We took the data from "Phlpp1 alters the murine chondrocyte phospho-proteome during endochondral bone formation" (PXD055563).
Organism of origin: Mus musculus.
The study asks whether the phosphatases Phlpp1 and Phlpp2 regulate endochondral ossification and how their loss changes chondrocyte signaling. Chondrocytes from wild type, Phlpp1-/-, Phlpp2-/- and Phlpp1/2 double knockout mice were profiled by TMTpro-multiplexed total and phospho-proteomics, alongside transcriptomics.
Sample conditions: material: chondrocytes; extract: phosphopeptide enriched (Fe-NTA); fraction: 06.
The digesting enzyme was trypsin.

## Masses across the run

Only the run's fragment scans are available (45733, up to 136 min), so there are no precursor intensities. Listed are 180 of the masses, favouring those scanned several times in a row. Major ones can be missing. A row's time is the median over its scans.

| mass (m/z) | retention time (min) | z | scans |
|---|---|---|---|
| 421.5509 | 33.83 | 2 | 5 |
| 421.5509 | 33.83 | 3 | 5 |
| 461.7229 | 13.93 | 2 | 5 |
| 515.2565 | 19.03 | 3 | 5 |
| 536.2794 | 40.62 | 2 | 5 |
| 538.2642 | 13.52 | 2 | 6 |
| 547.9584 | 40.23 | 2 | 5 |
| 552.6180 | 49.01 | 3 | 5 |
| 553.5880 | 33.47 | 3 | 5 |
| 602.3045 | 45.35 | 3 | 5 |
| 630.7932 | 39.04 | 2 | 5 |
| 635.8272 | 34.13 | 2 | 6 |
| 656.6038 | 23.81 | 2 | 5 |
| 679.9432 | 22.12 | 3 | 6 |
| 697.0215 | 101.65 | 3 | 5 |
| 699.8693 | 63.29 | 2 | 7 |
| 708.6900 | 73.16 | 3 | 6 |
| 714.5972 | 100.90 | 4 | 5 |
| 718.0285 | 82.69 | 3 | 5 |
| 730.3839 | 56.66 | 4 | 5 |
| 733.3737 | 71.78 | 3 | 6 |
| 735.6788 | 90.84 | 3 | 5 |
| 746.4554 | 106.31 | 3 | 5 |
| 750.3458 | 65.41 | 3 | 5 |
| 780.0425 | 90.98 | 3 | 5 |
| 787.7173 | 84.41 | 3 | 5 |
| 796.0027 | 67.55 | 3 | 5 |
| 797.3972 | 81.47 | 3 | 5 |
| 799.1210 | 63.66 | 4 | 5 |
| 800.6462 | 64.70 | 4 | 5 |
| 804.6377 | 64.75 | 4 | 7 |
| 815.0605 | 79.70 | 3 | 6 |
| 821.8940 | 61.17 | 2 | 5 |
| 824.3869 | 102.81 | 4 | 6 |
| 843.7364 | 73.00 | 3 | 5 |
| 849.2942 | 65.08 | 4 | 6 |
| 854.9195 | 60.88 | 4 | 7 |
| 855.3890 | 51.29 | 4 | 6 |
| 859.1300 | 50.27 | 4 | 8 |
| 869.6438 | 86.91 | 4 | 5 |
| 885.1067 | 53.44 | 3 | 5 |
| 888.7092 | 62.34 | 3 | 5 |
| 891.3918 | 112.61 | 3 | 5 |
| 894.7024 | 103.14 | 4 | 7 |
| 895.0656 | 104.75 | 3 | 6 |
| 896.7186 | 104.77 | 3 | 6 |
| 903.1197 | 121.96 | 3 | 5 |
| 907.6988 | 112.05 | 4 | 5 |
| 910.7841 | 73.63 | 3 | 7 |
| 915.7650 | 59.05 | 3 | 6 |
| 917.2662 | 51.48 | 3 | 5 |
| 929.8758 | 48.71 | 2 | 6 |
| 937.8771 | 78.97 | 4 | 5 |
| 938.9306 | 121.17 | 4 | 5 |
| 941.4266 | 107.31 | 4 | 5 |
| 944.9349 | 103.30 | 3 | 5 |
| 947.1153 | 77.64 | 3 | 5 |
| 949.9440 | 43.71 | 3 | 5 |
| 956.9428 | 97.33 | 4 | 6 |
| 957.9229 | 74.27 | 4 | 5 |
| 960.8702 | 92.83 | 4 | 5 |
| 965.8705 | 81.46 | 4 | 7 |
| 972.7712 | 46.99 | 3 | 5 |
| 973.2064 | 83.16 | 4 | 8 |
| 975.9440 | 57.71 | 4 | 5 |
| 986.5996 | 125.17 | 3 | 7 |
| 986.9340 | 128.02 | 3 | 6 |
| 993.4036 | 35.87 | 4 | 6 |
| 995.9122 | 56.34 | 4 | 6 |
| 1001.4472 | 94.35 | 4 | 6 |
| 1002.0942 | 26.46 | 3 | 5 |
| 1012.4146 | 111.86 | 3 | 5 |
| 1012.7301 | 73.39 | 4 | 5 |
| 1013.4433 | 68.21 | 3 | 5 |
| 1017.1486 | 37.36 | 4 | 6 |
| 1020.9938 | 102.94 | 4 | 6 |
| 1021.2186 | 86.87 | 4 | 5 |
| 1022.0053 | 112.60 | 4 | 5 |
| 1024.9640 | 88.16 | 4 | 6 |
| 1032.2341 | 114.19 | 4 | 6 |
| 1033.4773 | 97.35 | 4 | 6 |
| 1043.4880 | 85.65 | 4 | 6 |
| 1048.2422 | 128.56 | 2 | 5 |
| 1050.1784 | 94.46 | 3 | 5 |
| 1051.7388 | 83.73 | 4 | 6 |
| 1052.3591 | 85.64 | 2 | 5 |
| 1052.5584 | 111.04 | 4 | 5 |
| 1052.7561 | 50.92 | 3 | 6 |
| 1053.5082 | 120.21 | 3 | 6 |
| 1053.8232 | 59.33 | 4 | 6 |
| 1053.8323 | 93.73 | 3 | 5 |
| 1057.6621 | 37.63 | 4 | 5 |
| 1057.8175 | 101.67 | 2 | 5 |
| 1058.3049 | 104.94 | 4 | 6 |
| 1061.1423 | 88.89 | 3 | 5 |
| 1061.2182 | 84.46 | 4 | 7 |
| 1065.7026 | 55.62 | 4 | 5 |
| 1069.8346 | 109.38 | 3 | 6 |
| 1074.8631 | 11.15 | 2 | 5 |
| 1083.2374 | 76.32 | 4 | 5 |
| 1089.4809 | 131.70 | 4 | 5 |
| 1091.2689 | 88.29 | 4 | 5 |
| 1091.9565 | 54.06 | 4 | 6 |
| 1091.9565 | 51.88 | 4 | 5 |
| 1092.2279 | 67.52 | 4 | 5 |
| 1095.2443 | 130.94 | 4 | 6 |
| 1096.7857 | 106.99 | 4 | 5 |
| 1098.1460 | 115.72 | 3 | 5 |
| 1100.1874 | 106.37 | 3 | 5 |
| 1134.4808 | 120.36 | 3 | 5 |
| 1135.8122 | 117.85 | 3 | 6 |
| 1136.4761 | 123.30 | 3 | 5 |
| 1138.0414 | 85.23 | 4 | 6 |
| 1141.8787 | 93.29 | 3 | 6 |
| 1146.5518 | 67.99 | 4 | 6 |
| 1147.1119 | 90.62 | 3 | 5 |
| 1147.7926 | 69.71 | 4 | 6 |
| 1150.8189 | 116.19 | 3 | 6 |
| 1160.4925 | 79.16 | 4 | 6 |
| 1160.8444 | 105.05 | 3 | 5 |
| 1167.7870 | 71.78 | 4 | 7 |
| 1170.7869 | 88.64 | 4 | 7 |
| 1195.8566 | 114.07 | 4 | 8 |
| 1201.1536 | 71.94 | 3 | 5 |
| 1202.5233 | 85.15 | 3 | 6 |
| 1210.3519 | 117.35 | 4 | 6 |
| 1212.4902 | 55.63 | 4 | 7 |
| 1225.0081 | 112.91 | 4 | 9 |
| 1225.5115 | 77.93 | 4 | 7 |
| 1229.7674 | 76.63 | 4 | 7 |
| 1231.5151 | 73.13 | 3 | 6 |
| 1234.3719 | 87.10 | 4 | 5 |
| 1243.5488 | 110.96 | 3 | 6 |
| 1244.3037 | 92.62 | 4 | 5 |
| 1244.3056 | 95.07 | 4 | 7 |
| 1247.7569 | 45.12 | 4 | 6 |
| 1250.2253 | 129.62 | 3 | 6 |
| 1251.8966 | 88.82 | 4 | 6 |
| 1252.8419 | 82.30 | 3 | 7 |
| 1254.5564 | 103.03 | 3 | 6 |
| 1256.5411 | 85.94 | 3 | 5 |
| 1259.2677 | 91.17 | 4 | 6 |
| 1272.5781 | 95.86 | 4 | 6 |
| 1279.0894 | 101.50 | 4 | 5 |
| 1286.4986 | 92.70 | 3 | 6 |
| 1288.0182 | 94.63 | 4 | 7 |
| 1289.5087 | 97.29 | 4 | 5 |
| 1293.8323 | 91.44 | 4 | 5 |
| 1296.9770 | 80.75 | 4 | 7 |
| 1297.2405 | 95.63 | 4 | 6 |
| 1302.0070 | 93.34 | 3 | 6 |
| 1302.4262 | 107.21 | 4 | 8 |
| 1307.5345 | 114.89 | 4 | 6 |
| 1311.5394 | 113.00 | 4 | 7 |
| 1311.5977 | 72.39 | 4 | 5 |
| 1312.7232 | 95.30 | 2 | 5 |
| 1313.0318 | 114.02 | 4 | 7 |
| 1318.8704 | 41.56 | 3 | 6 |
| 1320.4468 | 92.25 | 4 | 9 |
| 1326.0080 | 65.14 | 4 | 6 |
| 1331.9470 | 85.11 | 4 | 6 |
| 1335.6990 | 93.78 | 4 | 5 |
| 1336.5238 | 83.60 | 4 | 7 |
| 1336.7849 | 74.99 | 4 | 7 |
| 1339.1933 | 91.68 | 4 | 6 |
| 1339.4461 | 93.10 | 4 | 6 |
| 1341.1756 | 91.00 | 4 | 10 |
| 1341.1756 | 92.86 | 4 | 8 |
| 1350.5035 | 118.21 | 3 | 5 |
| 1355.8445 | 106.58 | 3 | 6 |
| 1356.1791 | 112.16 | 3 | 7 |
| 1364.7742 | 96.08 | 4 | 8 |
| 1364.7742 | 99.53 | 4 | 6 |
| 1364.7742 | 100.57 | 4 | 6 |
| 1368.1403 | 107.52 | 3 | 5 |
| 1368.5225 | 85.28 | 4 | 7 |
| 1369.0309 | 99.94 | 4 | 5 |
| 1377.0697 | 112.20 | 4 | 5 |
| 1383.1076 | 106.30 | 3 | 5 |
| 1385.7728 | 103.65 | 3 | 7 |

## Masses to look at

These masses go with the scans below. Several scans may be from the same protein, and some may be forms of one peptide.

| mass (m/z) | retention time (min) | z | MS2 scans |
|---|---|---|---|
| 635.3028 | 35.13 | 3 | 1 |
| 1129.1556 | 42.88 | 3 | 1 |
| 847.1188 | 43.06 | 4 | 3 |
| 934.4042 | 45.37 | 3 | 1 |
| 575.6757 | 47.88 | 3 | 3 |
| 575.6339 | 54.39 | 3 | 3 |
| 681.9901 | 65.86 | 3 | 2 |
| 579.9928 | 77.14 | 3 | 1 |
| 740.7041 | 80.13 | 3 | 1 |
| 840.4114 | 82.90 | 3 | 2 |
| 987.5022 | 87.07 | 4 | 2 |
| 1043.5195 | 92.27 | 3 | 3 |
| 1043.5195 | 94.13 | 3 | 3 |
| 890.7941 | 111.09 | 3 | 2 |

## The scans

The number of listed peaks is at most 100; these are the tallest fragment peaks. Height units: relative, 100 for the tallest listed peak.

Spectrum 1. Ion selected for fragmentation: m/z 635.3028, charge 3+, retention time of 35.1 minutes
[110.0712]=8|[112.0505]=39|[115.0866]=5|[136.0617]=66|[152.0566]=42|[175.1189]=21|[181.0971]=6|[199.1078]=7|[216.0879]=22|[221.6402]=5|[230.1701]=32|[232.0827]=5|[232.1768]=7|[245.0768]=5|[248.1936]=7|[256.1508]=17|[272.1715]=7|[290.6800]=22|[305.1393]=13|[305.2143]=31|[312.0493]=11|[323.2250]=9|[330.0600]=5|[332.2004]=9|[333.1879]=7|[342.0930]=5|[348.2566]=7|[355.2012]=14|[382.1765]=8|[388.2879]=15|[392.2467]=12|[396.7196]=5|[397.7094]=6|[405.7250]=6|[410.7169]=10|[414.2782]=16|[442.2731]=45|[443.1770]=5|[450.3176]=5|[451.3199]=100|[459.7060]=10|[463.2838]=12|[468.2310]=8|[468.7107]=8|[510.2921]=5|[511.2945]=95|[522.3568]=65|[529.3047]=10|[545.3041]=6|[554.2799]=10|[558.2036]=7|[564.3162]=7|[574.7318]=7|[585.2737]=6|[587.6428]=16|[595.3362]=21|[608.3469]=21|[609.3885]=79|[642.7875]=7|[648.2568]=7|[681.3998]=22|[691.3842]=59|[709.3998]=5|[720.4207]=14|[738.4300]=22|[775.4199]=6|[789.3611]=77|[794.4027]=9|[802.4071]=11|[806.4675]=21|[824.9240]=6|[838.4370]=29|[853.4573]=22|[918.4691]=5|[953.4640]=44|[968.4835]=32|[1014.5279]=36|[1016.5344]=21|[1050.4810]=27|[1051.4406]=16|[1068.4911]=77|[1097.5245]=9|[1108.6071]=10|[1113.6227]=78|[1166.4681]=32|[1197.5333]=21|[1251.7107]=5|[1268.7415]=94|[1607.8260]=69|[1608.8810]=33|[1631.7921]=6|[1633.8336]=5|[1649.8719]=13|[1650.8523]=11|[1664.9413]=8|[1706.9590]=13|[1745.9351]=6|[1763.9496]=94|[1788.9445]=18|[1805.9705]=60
Hits:
1. [+304.2071]-HS[+79.9663]PTEDDESAK[+304.2071] [0.99]
Source protein: Microtubule-associated protein 1B (Map1b, P14873)
Matched peaks:
imm. H 110.0712
internal PT-H2O 181.0971
internal PT 199.1078
b1²⁺ 221.6402
internal ED 245.0768
b2-H3PO4²⁺ 256.1508
b2²⁺ 305.1393
tag ion 305.2143
b4-H3PO4²⁺ 355.2012
a1 414.2782
b1 442.2731
internal PTED 443.1770
y1 451.3199
b5-H2O²⁺ 459.7060
b5²⁺ 468.7107
b2-H3PO4 511.2945
y2 522.3568
internal PTEDD 558.2036
b7-H2O²⁺ 574.7318
b3-H3PO4 608.3469
y3 609.3885
b9-H3PO4²⁺ 642.7875
b8²⁺ 648.2568
b4-H3PO4 709.3998
y4-H2O 720.4207
y4 738.4300
b4-H2O 789.3611
b5-H3PO4 838.4370
y5 853.4573
b6-H3PO4 953.4640
y6 968.4835
b6 1051.4406
b7-H3PO4 1068.4911
y7 1097.5245
b7 1166.4681
b8-H3PO4 1197.5333

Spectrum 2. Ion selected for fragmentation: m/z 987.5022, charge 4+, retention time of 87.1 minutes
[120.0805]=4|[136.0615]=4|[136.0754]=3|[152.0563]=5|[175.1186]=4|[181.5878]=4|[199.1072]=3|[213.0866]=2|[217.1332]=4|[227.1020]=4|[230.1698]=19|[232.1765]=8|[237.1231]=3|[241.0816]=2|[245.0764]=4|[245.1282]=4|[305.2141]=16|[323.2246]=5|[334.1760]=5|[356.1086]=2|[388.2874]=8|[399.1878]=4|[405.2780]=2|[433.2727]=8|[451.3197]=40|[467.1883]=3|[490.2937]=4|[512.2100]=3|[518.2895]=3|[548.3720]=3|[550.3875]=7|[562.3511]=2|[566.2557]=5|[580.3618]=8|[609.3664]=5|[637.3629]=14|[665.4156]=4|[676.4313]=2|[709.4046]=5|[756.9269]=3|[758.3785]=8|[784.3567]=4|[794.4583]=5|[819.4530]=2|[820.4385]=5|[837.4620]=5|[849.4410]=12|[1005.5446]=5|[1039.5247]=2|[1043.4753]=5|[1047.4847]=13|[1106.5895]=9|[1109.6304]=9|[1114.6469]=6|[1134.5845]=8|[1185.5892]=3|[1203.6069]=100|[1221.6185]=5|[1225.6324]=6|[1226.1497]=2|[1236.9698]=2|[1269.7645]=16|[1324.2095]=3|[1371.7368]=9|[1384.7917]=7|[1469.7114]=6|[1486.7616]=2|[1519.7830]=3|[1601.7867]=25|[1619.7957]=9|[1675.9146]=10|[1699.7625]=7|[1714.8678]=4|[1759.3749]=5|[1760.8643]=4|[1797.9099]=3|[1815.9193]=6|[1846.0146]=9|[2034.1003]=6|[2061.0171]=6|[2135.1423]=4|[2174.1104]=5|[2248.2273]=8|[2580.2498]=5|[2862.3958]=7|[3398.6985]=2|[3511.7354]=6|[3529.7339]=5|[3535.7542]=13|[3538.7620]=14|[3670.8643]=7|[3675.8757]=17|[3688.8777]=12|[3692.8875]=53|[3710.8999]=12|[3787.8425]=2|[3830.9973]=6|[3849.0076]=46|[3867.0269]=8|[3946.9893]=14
Hits:
1. [+304.2071]-QGFPDRES[+79.9663]PVSDLTSTGLYQDK[+304.2071]QEEK[+304.2071] [0.60]
2. [+304.2071]-QGFPDRESPVS[+79.9663]DLTSTGLYQDK[+304.2071]QEEK[+304.2071] [0.35]
These differ only in where the modification sits.
Source protein: Microtubule-associated protein 1B (Map1b, P14873)
Matched peaks, assuming the first:
imm. F 120.0805
imm. Y 136.0754
internal PD 213.0866
internal FP-CO 217.1332
internal FP 245.1282
tag ion 305.2141
internal GLY 334.1760
internal PVSD 399.1878
a1 405.2780
b1 433.2727
y1 451.3197
b2 490.2937
y2-H2O 562.3511
y2 580.3618
a3 609.3664
b3 637.3629
y3 709.4046
y7²⁺ 756.9269
b11-NH3²⁺ 784.3567
y4-H2O 819.4530
y4-NH3 820.4385
y4 837.4620
b5 849.4410
b6 1005.5446
a7 1106.5895
b7 1134.5845
b8-H3PO4 1203.6069
y5 1269.7645
y6 1384.7917
b11-H3PO4 1486.7616
b12-H3PO4 1601.7867
b23²⁺ 1619.7957
y8 1675.9146
b12 1699.7625
b13-H3PO4 1714.8678
b14-H3PO4 1815.9193
y10 1846.0146
y12 2034.1003
b17-H3PO4 2061.0171
y13 2135.1423
b18-H3PO4 2174.1104
y14 2248.2273
b21-H3PO4 2580.2498
b25-H3PO4 3398.6985
parent 3946.9893

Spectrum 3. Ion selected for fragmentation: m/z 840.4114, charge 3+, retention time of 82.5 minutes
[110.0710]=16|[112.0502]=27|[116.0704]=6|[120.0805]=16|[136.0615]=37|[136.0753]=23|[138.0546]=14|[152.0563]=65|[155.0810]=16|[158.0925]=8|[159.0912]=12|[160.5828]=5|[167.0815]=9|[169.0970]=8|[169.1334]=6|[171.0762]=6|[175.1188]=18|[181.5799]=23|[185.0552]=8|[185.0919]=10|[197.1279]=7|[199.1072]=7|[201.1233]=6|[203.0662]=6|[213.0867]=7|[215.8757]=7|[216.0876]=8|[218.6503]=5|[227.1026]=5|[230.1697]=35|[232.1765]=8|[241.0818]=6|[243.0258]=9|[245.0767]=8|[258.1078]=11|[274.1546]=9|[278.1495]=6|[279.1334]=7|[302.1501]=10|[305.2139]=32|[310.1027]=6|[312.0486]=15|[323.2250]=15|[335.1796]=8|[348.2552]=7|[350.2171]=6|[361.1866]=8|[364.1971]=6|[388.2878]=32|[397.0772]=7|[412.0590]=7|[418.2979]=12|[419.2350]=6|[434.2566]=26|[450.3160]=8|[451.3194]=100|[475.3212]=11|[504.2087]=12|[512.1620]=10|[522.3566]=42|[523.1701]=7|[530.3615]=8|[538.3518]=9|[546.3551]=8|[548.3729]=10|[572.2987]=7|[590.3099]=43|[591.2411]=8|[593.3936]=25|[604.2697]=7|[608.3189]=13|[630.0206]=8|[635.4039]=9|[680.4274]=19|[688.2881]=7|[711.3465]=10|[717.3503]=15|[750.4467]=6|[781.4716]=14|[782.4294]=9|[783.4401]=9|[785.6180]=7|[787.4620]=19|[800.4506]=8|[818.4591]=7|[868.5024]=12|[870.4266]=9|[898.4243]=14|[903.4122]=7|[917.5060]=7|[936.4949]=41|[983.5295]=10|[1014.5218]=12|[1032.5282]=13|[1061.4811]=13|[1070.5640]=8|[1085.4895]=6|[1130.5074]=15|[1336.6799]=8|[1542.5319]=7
Hits:
1. [+304.2071]-ESS[+79.9663]PLYSPGFSDSTSAAK[+304.2071] [0.50]
2. [+304.2071]-ESSPLY[+79.9663]SPGFSDSTSAAK[+304.2071] [0.35]
3. [+304.2071]-ES[+79.9663]SPLYSPGFSDSTSAAK[+304.2071] [0.15]
These differ only in where the modification sits.
Source protein: Microtubule-associated protein 1B (Map1b, P14873)
Matched peaks, assuming the first:
imm. F 120.0805
imm. Y 136.0753
internal PGF 302.1501
tag ion 305.2139
b1 434.2566
y1 451.3194
internal PGFSD 504.2087
y2 522.3566
b3-H3PO4 590.3099
internal PGFSDS 591.2411
y3 593.3936
y4 680.4274
b3 688.2881
y5 781.4716
b5-H3PO4 800.4506
y6 868.5024
a5 870.4266
b5 898.4243
y7 983.5295
b6 1061.4811
y8 1070.5640
b7-H2O 1130.5074

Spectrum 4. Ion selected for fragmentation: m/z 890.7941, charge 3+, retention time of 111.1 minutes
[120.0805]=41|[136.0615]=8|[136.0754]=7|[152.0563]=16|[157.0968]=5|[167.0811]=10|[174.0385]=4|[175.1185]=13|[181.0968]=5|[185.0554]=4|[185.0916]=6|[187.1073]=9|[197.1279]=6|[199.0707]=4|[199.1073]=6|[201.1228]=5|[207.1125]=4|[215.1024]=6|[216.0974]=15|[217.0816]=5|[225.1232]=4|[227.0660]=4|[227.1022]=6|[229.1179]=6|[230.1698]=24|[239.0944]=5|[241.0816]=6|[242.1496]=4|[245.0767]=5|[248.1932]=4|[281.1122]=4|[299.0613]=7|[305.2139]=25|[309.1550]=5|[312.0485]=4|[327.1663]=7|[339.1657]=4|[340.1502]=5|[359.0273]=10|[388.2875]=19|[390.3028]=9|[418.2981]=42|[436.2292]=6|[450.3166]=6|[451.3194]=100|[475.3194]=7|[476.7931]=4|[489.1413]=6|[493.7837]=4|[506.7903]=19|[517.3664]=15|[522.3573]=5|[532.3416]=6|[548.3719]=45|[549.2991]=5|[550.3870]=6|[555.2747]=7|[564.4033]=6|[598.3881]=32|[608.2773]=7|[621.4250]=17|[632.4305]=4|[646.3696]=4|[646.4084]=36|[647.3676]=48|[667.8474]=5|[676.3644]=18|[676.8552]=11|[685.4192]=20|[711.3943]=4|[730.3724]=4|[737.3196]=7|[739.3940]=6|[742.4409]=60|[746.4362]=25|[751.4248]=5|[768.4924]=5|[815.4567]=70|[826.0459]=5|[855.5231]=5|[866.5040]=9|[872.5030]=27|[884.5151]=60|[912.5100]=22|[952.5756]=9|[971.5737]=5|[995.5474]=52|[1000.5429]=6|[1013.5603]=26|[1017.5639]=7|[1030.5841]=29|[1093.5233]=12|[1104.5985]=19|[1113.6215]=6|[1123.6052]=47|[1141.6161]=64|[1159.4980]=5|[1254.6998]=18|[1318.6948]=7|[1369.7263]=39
Hits:
1. [+304.2071]-LGGDVS[+79.9663]PTQIDVSQFGSFK[+304.2071] [0.99]
Source protein: Microtubule-associated protein 1B (Map1b, P14873)
Matched peaks:
imm. F 120.0805
internal PT-H2O 181.0968
internal VS 187.1073
internal PT 199.1073
internal ID-CO 201.1228
internal DV 215.1024
internal SQ 216.0974
internal ID 229.1179
internal QI 242.1496
tag ion 305.2139
internal PTQ-H2O 309.1550
internal PTQ 327.1663
a1 390.3028
b1 418.2981
y1 451.3194
b2 475.3194
b3 532.3416
internal PTQID 555.2747
y2 598.3881
b4 647.3676
y3 685.4192
y4 742.4409
b5 746.4362
b6-H3PO4 815.4567
b7-H3PO4 912.5100
y6-NH3 1000.5429
b8-H3PO4 1013.5603
y6 1017.5639
b8-H2O 1093.5233
y7 1104.5985
b9-H3PO4 1141.6161
b10-H3PO4 1254.6998
y9 1318.6948
b11-H3PO4 1369.7263

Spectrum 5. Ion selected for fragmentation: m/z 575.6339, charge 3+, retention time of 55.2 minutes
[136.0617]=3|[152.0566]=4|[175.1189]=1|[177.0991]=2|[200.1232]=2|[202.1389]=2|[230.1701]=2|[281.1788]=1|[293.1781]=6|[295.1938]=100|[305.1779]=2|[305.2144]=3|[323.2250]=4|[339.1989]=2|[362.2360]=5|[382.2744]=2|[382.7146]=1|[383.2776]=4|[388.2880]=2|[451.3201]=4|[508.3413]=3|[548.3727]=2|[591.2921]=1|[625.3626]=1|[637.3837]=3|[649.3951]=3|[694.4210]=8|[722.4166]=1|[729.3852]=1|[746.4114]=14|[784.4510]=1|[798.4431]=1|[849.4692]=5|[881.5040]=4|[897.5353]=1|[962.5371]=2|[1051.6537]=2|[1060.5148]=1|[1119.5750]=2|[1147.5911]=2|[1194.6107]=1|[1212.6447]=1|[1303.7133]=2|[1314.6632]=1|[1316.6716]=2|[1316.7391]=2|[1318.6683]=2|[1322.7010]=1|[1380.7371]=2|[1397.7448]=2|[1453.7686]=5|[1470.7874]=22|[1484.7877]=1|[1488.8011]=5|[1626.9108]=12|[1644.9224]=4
Hits:
1. [+304.2071]-RSES[+79.9663]PFEGK[+304.2071] [0.90]
Source protein: Microtubule-associated protein 1B (Map1b, P14873)
Matched peaks:
tag ion 305.2144
b3²⁺ 339.1989
y1 451.3201
y2 508.3413
y3 637.3837
a3 649.3951
b4-H3PO4 746.4114
y4 784.4510
y5 881.5040
b7-H3PO4 1119.5750

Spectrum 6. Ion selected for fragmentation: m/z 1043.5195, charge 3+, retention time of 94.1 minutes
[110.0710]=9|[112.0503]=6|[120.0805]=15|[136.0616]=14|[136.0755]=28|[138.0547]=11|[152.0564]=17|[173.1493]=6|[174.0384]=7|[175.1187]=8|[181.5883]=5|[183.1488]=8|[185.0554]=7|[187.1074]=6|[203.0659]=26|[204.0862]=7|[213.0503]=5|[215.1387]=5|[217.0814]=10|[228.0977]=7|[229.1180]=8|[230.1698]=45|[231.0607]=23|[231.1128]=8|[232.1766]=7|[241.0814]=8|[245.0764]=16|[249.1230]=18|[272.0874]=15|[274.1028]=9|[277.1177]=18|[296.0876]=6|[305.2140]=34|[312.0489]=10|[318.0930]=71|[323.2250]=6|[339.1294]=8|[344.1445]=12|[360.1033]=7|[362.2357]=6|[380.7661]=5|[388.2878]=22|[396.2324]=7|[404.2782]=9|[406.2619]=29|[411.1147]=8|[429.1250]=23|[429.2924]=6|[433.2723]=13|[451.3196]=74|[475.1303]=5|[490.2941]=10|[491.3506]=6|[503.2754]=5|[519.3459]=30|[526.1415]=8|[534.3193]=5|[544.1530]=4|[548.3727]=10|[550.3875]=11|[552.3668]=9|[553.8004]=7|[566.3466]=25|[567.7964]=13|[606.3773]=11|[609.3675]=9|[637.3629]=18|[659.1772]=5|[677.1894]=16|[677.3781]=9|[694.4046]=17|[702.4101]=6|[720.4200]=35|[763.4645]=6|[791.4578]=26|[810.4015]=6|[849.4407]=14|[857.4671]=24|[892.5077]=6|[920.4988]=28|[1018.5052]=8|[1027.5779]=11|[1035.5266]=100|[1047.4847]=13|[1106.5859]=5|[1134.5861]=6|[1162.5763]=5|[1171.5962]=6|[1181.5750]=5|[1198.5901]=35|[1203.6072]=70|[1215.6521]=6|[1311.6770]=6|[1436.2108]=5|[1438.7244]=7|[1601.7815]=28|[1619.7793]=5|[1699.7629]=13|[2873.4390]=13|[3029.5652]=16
Hits:
1. [+304.2071]-QGFPDRES[+79.9663]PVSDLTSTGLYQDK[+304.2071] [0.80]
2. [+304.2071]-QGFPDRESPVSDLT[+79.9663]STGLYQDK[+304.2071] [0.10]
These differ only in where the modification sits.
Source protein: Microtubule-associated protein 1B (Map1b, P14873)
Matched peaks, assuming the first:
imm. F 120.0805
imm. Y 136.0755
tag ion 305.2140
b1 433.2723
y1 451.3196
b2 490.2941
b6²⁺ 503.2754
y2 566.3466
b7²⁺ 567.7964
a3 609.3675
b3 637.3629
y3-NH3 677.3781
y3 694.4046
b5 849.4407
y4 857.4671
y6 1027.5779
a7 1106.5859
b7 1134.5861
b8-H3PO4 1203.6072
y8 1215.6521
b12-H3PO4 1601.7815
b12 1699.7629

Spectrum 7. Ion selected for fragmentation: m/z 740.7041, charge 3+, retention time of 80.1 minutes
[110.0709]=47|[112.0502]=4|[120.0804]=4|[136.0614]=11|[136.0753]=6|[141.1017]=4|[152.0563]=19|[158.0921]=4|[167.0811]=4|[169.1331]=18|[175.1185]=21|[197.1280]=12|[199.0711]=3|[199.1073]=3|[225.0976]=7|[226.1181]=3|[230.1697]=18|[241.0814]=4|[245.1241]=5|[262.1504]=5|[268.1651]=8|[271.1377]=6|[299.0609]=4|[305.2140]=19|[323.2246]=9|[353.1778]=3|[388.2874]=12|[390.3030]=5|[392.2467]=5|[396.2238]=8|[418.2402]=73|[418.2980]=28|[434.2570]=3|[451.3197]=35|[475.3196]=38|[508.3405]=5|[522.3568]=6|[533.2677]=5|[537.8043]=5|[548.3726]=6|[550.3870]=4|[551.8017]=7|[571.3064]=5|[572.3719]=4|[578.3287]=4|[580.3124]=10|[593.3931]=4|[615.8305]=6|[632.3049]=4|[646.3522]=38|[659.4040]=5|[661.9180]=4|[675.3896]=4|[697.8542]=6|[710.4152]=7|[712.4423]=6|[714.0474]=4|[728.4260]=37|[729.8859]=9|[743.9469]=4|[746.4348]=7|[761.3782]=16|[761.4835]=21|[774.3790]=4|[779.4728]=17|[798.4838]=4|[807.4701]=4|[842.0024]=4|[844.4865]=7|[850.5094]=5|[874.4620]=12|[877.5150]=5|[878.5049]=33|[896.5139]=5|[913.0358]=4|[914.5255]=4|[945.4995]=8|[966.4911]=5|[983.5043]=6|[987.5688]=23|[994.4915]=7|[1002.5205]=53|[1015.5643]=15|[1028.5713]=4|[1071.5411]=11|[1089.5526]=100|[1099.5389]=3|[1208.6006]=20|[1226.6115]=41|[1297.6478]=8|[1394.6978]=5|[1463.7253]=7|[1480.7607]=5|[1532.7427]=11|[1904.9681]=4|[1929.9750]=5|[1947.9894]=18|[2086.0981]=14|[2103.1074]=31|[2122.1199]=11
Hits:
1. [+304.2071]-LGPSS[+79.9663]PAHSGALDLDGVSR [0.99]
Source protein: SH3 and PX domain-containing protein 2B (Sh3pxd2b, A2AAY5)
Matched peaks:
imm. H 110.0709
y1-NH3 158.0921
y1 175.1185
internal HS 225.0976
y2-NH3 245.1241
y2 262.1504
tag ion 305.2140
a1 390.3030
y4 418.2402
b1 418.2980
b2 475.3196
y5 533.2677
b3 572.3719
y6 646.3522
b4 659.4040
y14²⁺ 697.8542
b5-H3PO4 728.4260
y7 761.3782
y8 874.4620
b7-H3PO4 896.5139
y9 945.4995
a7 966.4911
b7 994.4915
y10 1002.5205
y11-H2O 1071.5411
y11 1089.5526
y12-H2O 1208.6006
y12 1226.6115
y13 1297.6478
y14 1394.6978
y15-H3PO4 1463.7253

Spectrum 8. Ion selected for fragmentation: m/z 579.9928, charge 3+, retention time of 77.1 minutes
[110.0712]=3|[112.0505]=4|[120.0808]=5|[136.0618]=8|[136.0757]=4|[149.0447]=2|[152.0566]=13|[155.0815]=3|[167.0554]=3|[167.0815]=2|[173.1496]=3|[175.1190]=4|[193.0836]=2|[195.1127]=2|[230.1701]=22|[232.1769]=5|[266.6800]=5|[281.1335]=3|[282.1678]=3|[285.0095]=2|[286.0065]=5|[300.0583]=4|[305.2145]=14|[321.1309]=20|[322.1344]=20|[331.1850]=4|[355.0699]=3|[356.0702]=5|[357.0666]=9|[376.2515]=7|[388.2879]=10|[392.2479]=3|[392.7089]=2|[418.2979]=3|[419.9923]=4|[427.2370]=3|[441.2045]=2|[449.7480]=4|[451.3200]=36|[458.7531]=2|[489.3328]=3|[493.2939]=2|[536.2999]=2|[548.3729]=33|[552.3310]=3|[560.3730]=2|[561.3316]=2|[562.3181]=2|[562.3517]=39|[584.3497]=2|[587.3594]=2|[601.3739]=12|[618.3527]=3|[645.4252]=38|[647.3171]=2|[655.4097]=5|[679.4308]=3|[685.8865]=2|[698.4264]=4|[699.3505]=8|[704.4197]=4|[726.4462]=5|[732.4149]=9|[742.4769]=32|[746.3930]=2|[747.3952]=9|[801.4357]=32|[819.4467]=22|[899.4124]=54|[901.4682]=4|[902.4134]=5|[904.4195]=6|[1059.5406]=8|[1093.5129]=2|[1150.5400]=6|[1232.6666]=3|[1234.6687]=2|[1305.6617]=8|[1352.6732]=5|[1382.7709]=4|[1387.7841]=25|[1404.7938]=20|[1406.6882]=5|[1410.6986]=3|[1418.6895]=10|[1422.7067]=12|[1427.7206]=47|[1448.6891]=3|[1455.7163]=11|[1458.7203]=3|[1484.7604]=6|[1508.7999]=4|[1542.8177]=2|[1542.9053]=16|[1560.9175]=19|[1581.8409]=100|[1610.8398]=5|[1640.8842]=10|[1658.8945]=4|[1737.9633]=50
Hits: no peptide assigned

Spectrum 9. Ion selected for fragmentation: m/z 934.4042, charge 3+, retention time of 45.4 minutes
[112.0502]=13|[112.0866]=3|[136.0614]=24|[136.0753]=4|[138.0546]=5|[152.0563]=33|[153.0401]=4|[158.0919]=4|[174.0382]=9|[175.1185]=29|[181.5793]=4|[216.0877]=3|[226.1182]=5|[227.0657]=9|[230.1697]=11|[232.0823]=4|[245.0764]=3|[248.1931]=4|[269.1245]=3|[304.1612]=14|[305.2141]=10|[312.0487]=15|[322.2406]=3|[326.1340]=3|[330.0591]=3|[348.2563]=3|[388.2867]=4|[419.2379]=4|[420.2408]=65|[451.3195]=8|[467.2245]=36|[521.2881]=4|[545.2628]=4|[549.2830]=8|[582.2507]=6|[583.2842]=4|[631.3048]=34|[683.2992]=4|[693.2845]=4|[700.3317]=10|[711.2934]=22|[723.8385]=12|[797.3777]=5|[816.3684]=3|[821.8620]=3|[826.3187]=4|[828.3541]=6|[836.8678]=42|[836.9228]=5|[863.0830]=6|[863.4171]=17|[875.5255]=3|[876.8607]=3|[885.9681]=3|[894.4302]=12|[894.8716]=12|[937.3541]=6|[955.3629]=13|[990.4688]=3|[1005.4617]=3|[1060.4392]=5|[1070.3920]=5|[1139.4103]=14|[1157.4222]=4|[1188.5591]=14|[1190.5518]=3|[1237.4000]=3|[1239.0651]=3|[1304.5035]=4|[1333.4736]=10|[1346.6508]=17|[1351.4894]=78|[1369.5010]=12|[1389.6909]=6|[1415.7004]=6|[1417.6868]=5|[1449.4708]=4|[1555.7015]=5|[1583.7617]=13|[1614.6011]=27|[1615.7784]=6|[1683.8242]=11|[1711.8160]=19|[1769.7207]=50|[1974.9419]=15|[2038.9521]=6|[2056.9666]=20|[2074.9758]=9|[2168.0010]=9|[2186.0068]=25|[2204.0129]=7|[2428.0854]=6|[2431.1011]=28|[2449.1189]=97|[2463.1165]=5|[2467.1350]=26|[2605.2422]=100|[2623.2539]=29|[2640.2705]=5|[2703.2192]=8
Hits:
1. [+304.2071]-DEPSQEAERAPS[+79.9663]QPPS[+79.9663]PTEER [0.99]
Source protein: Gem-associated protein 5 (Gemin5, Q8BX17)
Matched peaks:
imm. R-NH3 112.0866
y1-NH3 158.0919
y1 175.1185
y2 304.1612
tag ion 305.2141
b1 420.2408
a2 521.2881
b2 549.2830
y5 631.3048
y6-H3PO4 700.3317
y7-H3PO4 797.3777
y14-H3PO4²⁺ 821.8620
y8-H3PO4 894.4302
b6 990.4688
b8 1190.5518
b9 1346.6508
a10 1389.6909
b10 1417.6868
b12-H3PO4 1583.7617
b13-H3PO4 1711.8160

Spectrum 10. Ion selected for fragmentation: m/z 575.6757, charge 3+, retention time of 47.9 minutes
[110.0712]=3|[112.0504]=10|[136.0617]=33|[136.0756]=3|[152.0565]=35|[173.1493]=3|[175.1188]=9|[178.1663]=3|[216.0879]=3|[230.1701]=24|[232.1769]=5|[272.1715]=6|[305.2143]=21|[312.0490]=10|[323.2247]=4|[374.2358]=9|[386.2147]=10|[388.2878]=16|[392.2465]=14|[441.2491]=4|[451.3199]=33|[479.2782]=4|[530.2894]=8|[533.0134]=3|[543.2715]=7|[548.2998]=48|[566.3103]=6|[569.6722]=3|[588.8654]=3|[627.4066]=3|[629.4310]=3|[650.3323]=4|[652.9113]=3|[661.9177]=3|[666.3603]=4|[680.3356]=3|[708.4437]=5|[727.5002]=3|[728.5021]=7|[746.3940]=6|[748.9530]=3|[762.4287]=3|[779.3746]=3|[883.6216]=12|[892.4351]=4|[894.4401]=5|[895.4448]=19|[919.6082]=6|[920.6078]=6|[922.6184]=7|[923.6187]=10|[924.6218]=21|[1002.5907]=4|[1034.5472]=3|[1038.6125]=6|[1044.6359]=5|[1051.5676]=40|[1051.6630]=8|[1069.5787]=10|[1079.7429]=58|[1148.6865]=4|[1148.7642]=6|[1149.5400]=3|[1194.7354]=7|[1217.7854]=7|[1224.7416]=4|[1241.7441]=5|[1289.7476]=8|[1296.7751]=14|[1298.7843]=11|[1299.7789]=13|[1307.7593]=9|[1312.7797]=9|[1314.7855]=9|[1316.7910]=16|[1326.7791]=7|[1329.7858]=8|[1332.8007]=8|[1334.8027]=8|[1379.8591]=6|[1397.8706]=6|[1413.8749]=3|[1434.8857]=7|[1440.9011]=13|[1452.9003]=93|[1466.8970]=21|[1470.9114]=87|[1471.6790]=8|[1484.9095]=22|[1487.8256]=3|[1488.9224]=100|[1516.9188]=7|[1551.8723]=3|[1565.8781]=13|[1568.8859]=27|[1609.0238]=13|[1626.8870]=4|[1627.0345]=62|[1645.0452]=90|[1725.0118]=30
Hits:
1. [+304.2071]-SSS[+79.9663]PVK[+304.2071]K[+304.2071] [0.90]
Source protein: Microtubule-associated protein 1B (Map1b, P14873) (or a close relative)
Matched peaks:
tag ion 305.2143
b1 392.2465
y1 451.3199
b2 479.2782
b3-H3PO4 548.2998
parent-H2O³⁺ 569.6722
b6-H3PO4²⁺ 588.8654
y2 883.6216
y4 1079.7429
y5-H3PO4 1148.7642
parent 1725.0118

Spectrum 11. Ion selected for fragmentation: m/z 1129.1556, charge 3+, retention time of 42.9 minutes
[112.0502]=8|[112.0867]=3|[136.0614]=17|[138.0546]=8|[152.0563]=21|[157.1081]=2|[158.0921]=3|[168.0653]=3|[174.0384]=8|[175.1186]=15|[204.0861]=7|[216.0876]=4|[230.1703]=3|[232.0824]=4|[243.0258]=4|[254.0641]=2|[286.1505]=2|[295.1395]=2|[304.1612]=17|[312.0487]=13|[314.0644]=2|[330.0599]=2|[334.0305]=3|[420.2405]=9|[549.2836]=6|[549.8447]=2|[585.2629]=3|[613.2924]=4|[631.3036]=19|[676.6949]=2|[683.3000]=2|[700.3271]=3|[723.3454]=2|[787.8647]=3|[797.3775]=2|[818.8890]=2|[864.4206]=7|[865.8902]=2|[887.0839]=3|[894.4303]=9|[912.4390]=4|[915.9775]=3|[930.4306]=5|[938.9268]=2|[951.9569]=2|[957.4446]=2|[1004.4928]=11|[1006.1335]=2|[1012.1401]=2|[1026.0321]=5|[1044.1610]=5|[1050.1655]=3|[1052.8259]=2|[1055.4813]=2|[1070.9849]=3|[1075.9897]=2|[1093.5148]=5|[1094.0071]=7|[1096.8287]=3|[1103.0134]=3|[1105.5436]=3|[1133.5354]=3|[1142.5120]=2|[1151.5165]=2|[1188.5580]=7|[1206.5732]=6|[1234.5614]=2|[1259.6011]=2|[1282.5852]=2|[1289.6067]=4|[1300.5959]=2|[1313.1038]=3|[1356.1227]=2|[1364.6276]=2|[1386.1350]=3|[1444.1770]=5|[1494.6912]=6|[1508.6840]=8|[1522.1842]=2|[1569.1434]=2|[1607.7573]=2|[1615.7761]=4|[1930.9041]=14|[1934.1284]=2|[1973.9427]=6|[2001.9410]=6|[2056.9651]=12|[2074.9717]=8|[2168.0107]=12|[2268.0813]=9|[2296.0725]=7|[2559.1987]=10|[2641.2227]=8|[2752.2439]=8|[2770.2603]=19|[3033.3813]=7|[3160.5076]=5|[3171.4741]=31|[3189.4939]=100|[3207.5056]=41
Relative to scan 9, this peptide measures about 584.25 Da heavier. Recurring here: scan 9's b1, b2, y1, y2 and y5. Moved by the same mass: that scan's b9 to 1930.9041 (b14 here), b10 to 2001.9410 (b15 here).
Hits:
1. [+304.2071]-DEPSRDEPSQEAERAPS[+79.9663]QPPS[+79.9663]PTEER [0.98]
Source protein: Gem-associated protein 5 (Gemin5, Q8BX17)
Matched peaks:
imm. R-NH3 112.0867
y1-H2O 157.1081
y1-NH3 158.0921
y1 175.1186
y2-H2O 286.1505
y2 304.1612
b1 420.2405
b2 549.2836
internal PSRDE 585.2629
y5-H2O 613.2924
y5 631.3036
y6-H3PO4 700.3271
b10²⁺ 723.3454
b11²⁺ 787.8647
y7-H3PO4 797.3775
y8-H3PO4 894.4303
b14-NH3²⁺ 957.4446
b6 1004.4928
a7 1105.5436
b7 1133.5354
b9-NH3 1300.5959
b14 1930.9041
a15 1973.9427
b15 2001.9410
b17-H3PO4 2168.0107
b18-H3PO4 2296.0725

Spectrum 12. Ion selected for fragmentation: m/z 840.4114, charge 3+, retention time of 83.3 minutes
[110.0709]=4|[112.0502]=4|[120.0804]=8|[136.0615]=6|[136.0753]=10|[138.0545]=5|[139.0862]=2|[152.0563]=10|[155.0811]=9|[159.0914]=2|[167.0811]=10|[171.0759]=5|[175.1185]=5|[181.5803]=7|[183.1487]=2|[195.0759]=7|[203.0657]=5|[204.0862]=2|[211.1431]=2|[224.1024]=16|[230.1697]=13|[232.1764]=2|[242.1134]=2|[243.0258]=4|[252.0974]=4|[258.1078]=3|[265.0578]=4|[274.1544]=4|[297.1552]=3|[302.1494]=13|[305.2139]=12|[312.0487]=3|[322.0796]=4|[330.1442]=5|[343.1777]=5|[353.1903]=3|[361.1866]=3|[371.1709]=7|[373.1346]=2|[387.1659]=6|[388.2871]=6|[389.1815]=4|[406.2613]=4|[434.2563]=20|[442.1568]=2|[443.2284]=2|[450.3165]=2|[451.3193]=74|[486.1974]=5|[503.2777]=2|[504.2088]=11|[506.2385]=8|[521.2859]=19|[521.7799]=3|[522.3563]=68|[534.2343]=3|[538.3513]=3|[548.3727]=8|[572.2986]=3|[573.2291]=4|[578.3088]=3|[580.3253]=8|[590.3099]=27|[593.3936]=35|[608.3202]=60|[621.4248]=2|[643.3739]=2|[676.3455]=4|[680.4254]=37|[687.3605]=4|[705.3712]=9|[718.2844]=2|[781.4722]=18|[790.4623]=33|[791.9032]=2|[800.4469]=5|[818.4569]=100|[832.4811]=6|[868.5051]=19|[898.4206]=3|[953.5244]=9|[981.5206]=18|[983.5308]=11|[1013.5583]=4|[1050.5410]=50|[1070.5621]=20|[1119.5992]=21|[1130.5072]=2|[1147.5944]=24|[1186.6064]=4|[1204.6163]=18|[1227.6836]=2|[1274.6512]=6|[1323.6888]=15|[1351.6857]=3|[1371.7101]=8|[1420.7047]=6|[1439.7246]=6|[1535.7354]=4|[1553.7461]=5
Hits:
1. [+304.2071]-ESSPLYS[+79.9663]PGFSDSTSAAK[+304.2071] [0.99]
Source protein: Microtubule-associated protein 1B (Map1b, P14873)
Matched peaks:
imm. F 120.0804
imm. Y 136.0753
internal PG 155.0811
internal PL-CO 183.1487
internal SD 203.0657
internal PL 211.1431
internal S[+79.9663]P 265.0578
internal PGF 302.1494
tag ion 305.2139
internal S[+79.9663]PG 322.0796
internal PGFS 389.1815
a1 406.2613
b1 434.2563
y1 451.3193
b2-H2O 503.2777
internal PGFSD 504.2088
b2 521.2859
y2 522.3563
a3 580.3253
b3-H2O 590.3099
y3 593.3936
b3 608.3202
y4 680.4254
b4-H2O 687.3605
b4 705.3712
y5 781.4722
a5 790.4623
b5-H2O 800.4469
b5 818.4569
y6 868.5051
a6 953.5244
b6 981.5206
y7 983.5308
b7-H3PO4 1050.5410
y8 1070.5621
b7-H2O 1130.5072
b8-H3PO4 1147.5944
b9-H3PO4 1204.6163
y10 1274.6512
b10-H3PO4 1351.6857
y11 1371.7101
b12-H3PO4 1553.7461

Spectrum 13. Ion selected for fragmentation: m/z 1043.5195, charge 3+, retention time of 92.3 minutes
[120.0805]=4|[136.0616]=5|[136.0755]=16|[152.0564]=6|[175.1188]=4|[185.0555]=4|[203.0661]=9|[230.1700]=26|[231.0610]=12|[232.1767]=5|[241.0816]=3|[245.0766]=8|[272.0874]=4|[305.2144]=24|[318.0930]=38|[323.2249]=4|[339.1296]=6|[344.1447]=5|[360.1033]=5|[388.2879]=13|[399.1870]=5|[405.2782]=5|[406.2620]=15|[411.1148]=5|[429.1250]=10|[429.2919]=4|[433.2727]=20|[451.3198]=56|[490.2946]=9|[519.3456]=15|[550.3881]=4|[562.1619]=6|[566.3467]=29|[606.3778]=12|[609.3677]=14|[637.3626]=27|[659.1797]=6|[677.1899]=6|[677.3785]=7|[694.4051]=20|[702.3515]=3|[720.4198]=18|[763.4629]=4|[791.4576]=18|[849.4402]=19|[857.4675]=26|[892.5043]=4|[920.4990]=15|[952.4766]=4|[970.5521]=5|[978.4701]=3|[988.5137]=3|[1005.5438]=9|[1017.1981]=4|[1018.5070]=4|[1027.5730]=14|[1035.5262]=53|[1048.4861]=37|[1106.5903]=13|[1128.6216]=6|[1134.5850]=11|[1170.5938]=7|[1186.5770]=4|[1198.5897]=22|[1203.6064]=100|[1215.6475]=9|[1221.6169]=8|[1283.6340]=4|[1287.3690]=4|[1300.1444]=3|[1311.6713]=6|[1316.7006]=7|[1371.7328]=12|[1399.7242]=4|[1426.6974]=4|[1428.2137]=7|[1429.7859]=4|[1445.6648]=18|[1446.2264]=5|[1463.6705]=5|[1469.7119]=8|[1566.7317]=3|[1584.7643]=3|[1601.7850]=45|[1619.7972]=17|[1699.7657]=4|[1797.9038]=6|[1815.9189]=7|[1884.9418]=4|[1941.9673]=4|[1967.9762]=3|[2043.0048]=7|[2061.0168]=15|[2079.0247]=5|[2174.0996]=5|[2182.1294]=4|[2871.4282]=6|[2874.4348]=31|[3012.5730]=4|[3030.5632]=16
Hits:
1. [+304.2071]-QGFPDRES[+79.9663]PVSDLTSTGLYQDK[+304.2071] [0.75]
2. [+304.2071]-QGFPDRESPVS[+79.9663]DLTSTGLYQDK[+304.2071] [0.25]
These differ only in where the modification sits.
Source protein: Microtubule-associated protein 1B (Map1b, P14873)
Matched peaks, assuming the first:
imm. F 120.0805
imm. Y 136.0755
internal SD-H2O 185.0555
internal SD 203.0661
tag ion 305.2144
internal PVSD 399.1870
a1 405.2782
b1 433.2727
y1 451.3198
b2 490.2946
y2 566.3467
a3 609.3677
b3 637.3626
y3-NH3 677.3785
y3 694.4051
b5 849.4402
y4 857.4675
y5 970.5521
b6-NH3 988.5137
b6 1005.5438
y6 1027.5730
a7 1106.5903
y7 1128.6216
b7 1134.5850
b8-H3PO4 1203.6064
y8 1215.6475
y9 1316.7006
b10-H3PO4 1399.7242
y10 1429.7859
b11-H2O 1566.7317
b12-H3PO4 1601.7850
b12 1699.7657
b14-H3PO4 1815.9189
b17-H3PO4 2061.0168
b18-H3PO4 2174.0996
y17-H3PO4 2182.1294

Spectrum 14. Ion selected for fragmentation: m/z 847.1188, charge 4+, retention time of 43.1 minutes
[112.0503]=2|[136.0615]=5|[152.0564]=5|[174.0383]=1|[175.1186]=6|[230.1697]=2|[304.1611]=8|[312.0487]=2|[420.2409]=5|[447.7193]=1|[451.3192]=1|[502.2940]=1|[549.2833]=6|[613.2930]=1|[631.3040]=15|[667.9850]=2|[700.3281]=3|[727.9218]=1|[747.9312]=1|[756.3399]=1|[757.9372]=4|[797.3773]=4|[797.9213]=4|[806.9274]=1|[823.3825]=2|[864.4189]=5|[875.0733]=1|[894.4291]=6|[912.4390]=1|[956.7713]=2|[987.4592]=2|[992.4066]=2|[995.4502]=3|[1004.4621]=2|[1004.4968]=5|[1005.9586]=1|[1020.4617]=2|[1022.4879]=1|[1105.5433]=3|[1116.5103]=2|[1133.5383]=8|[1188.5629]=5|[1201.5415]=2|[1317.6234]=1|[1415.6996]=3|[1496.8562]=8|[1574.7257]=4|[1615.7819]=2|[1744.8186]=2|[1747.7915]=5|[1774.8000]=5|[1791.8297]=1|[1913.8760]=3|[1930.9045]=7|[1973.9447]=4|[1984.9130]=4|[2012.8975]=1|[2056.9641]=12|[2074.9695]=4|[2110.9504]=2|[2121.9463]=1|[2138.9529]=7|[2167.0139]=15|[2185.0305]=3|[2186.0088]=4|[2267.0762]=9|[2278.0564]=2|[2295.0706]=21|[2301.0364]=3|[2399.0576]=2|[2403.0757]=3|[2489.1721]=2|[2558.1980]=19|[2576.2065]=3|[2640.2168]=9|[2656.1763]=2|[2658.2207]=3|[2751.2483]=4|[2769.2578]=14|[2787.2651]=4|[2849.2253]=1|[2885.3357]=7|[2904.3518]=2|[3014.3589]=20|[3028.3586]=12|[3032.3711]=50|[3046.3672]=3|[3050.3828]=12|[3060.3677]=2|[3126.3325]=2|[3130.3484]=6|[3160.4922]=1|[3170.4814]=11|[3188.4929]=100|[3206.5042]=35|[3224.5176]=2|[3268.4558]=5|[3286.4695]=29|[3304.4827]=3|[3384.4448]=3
Same neutral mass as scan 11, in a different charge state and at about the same time. The peaks in common include scan 11's b1, b2, b6, b7, b14, y1, y2 and y5.
Hits:
1. [+304.2071]-DEPSRDEPSQEAERAPS[+79.9663]QPPS[+79.9663]PTEER [0.99]
Source protein: Gem-associated protein 5 (Gemin5, Q8BX17)
Matched peaks:
y1 175.1186
y2 304.1611
b1 420.2409
y8-H3PO4²⁺ 447.7193
b2 549.2833
y5-H2O 613.2930
y5 631.3040
b15³⁺ 667.9850
y7-H3PO4 797.3773
b12²⁺ 823.3825
y8-H3PO4 894.4291
y8 992.4066
b6 1004.4968
y9-H3PO4 1022.4879
a7 1105.5433
b7-NH3 1116.5103
b7 1133.5383
b9 1317.6234
b11 1574.7257
b13 1774.8000
b14-NH3 1913.8760
b14 1930.9045
b15-NH3 1984.9130

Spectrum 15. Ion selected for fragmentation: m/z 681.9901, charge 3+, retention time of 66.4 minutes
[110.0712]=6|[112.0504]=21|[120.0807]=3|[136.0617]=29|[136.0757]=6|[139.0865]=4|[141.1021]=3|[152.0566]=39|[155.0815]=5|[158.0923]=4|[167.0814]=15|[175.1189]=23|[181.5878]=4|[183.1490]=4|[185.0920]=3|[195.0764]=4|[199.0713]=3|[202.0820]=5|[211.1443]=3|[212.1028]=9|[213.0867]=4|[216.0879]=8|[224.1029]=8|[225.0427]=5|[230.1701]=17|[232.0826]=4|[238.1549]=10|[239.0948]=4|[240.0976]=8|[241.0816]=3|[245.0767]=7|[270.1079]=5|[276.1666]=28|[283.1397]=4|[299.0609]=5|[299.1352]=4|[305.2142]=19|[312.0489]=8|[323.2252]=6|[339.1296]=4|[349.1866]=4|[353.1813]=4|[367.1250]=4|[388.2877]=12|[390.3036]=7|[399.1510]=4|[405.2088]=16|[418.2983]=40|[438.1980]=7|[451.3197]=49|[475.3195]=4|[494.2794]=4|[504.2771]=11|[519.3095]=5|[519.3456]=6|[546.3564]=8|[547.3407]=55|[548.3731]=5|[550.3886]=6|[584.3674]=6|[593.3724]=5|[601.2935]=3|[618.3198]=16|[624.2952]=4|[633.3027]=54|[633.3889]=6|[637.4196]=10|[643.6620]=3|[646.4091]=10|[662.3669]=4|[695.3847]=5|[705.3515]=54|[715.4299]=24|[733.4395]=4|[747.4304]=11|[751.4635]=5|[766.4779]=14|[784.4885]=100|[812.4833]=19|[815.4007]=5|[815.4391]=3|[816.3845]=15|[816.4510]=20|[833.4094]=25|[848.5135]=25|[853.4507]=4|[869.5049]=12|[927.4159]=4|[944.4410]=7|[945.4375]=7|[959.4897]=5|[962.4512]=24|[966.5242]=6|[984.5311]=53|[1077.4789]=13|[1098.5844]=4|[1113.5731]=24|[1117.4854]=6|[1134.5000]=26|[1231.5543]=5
Hits:
1. [+304.2071]-LEVS[+79.9663]PGDEQSNVETR [0.99]
Source protein: Guanine nucleotide-binding protein-like 3 (Gnl3, Q8CI11)
Matched peaks:
internal PG 155.0815
y1-NH3 158.0923
y1 175.1189
internal SN 202.0820
internal DE 245.0767
internal PGD 270.1079
y2 276.1666
tag ion 305.2142
y6²⁺ 353.1813
a1 390.3036
internal PGDE 399.1510
y3 405.2088
b1 418.2983
y4 504.2771
a2 519.3456
b2 547.3407
y5-NH3 601.2935
y5 618.3198
b3 646.4091
y6 705.3515
b4-H3PO4 715.4299
b5-H3PO4 812.4833
y7-H2O 815.4007
y7-NH3 816.3845
y7 833.4094
b6-H3PO4 869.5049
y8-H2O 944.4410
y8-H2O iso1 945.4375
y8 962.4512
b7-H3PO4 984.5311
y9 1077.4789
b8-H3PO4 1113.5731
y10 1134.5000
y11 1231.5543

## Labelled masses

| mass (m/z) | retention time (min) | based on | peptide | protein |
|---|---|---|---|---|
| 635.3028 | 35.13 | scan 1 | [+304.2071]-HS[+79.9663]PTEDDESAK[+304.2071] | Map1b |
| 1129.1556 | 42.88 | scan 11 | [+304.2071]-DEPSRDEPSQEAERAPS[+79.9663]QPPS[+79.9663]PTEER | Gemin5 |
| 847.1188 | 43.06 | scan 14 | [+304.2071]-DEPSRDEPSQEAERAPS[+79.9663]QPPS[+79.9663]PTEER | Gemin5 |
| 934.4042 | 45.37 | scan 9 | [+304.2071]-DEPSQEAERAPS[+79.9663]QPPS[+79.9663]PTEER | Gemin5 |
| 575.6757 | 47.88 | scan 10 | [+304.2071]-SSS[+79.9663]PVK[+304.2071]K[+304.2071] | Map1b (or a close relative) |
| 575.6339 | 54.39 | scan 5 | [+304.2071]-RSES[+79.9663]PFEGK[+304.2071] | Map1b |
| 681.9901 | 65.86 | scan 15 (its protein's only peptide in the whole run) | [+304.2071]-LEVS[+79.9663]PGDEQSNVETR | Gnl3 (rests on one peptide) |
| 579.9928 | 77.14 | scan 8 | unassigned | - |
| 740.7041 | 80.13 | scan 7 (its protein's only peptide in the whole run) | [+304.2071]-LGPSS[+79.9663]PAHSGALDLDGVSR | Sh3pxd2b (rests on one peptide) |
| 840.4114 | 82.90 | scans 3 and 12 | [+304.2071]-ESSPLYS[+79.9663]PGFSDSTSAAK[+304.2071] | Map1b |
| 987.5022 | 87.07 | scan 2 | [+304.2071]-QGFPDRES[+79.9663]PVSDLTSTGLYQDK[+304.2071]QEEK[+304.2071] (site uncertain) | Map1b |
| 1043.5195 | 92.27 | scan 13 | [+304.2071]-QGFPDRES[+79.9663]PVSDLTSTGLYQDK[+304.2071] (site uncertain) | Map1b |
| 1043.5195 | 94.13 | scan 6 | [+304.2071]-QGFPDRES[+79.9663]PVSDLTSTGLYQDK[+304.2071] (site uncertain) | Map1b |
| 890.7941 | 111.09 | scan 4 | [+304.2071]-LGGDVS[+79.9663]PTQIDVSQFGSFK[+304.2071] | Map1b |

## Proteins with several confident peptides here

- Scans 1, 2, 3, 4, 5, 6, 10, 12 and 13: 7 peptides of Microtubule-associated protein 1B (Map1b, P14873). These scans cover residues 966-976, 1419-1427, 1431-1456, 1492-1510, 1787-1804 and 2250-2256 of its 2464 residues. 1 of the peptides could also come from a close relative.
- Scans 9, 11 and 14: 2 peptides of Gem-associated protein 5 (Gemin5, Q8BX17). These scans cover residues 1394-1419 of its 1502 residues.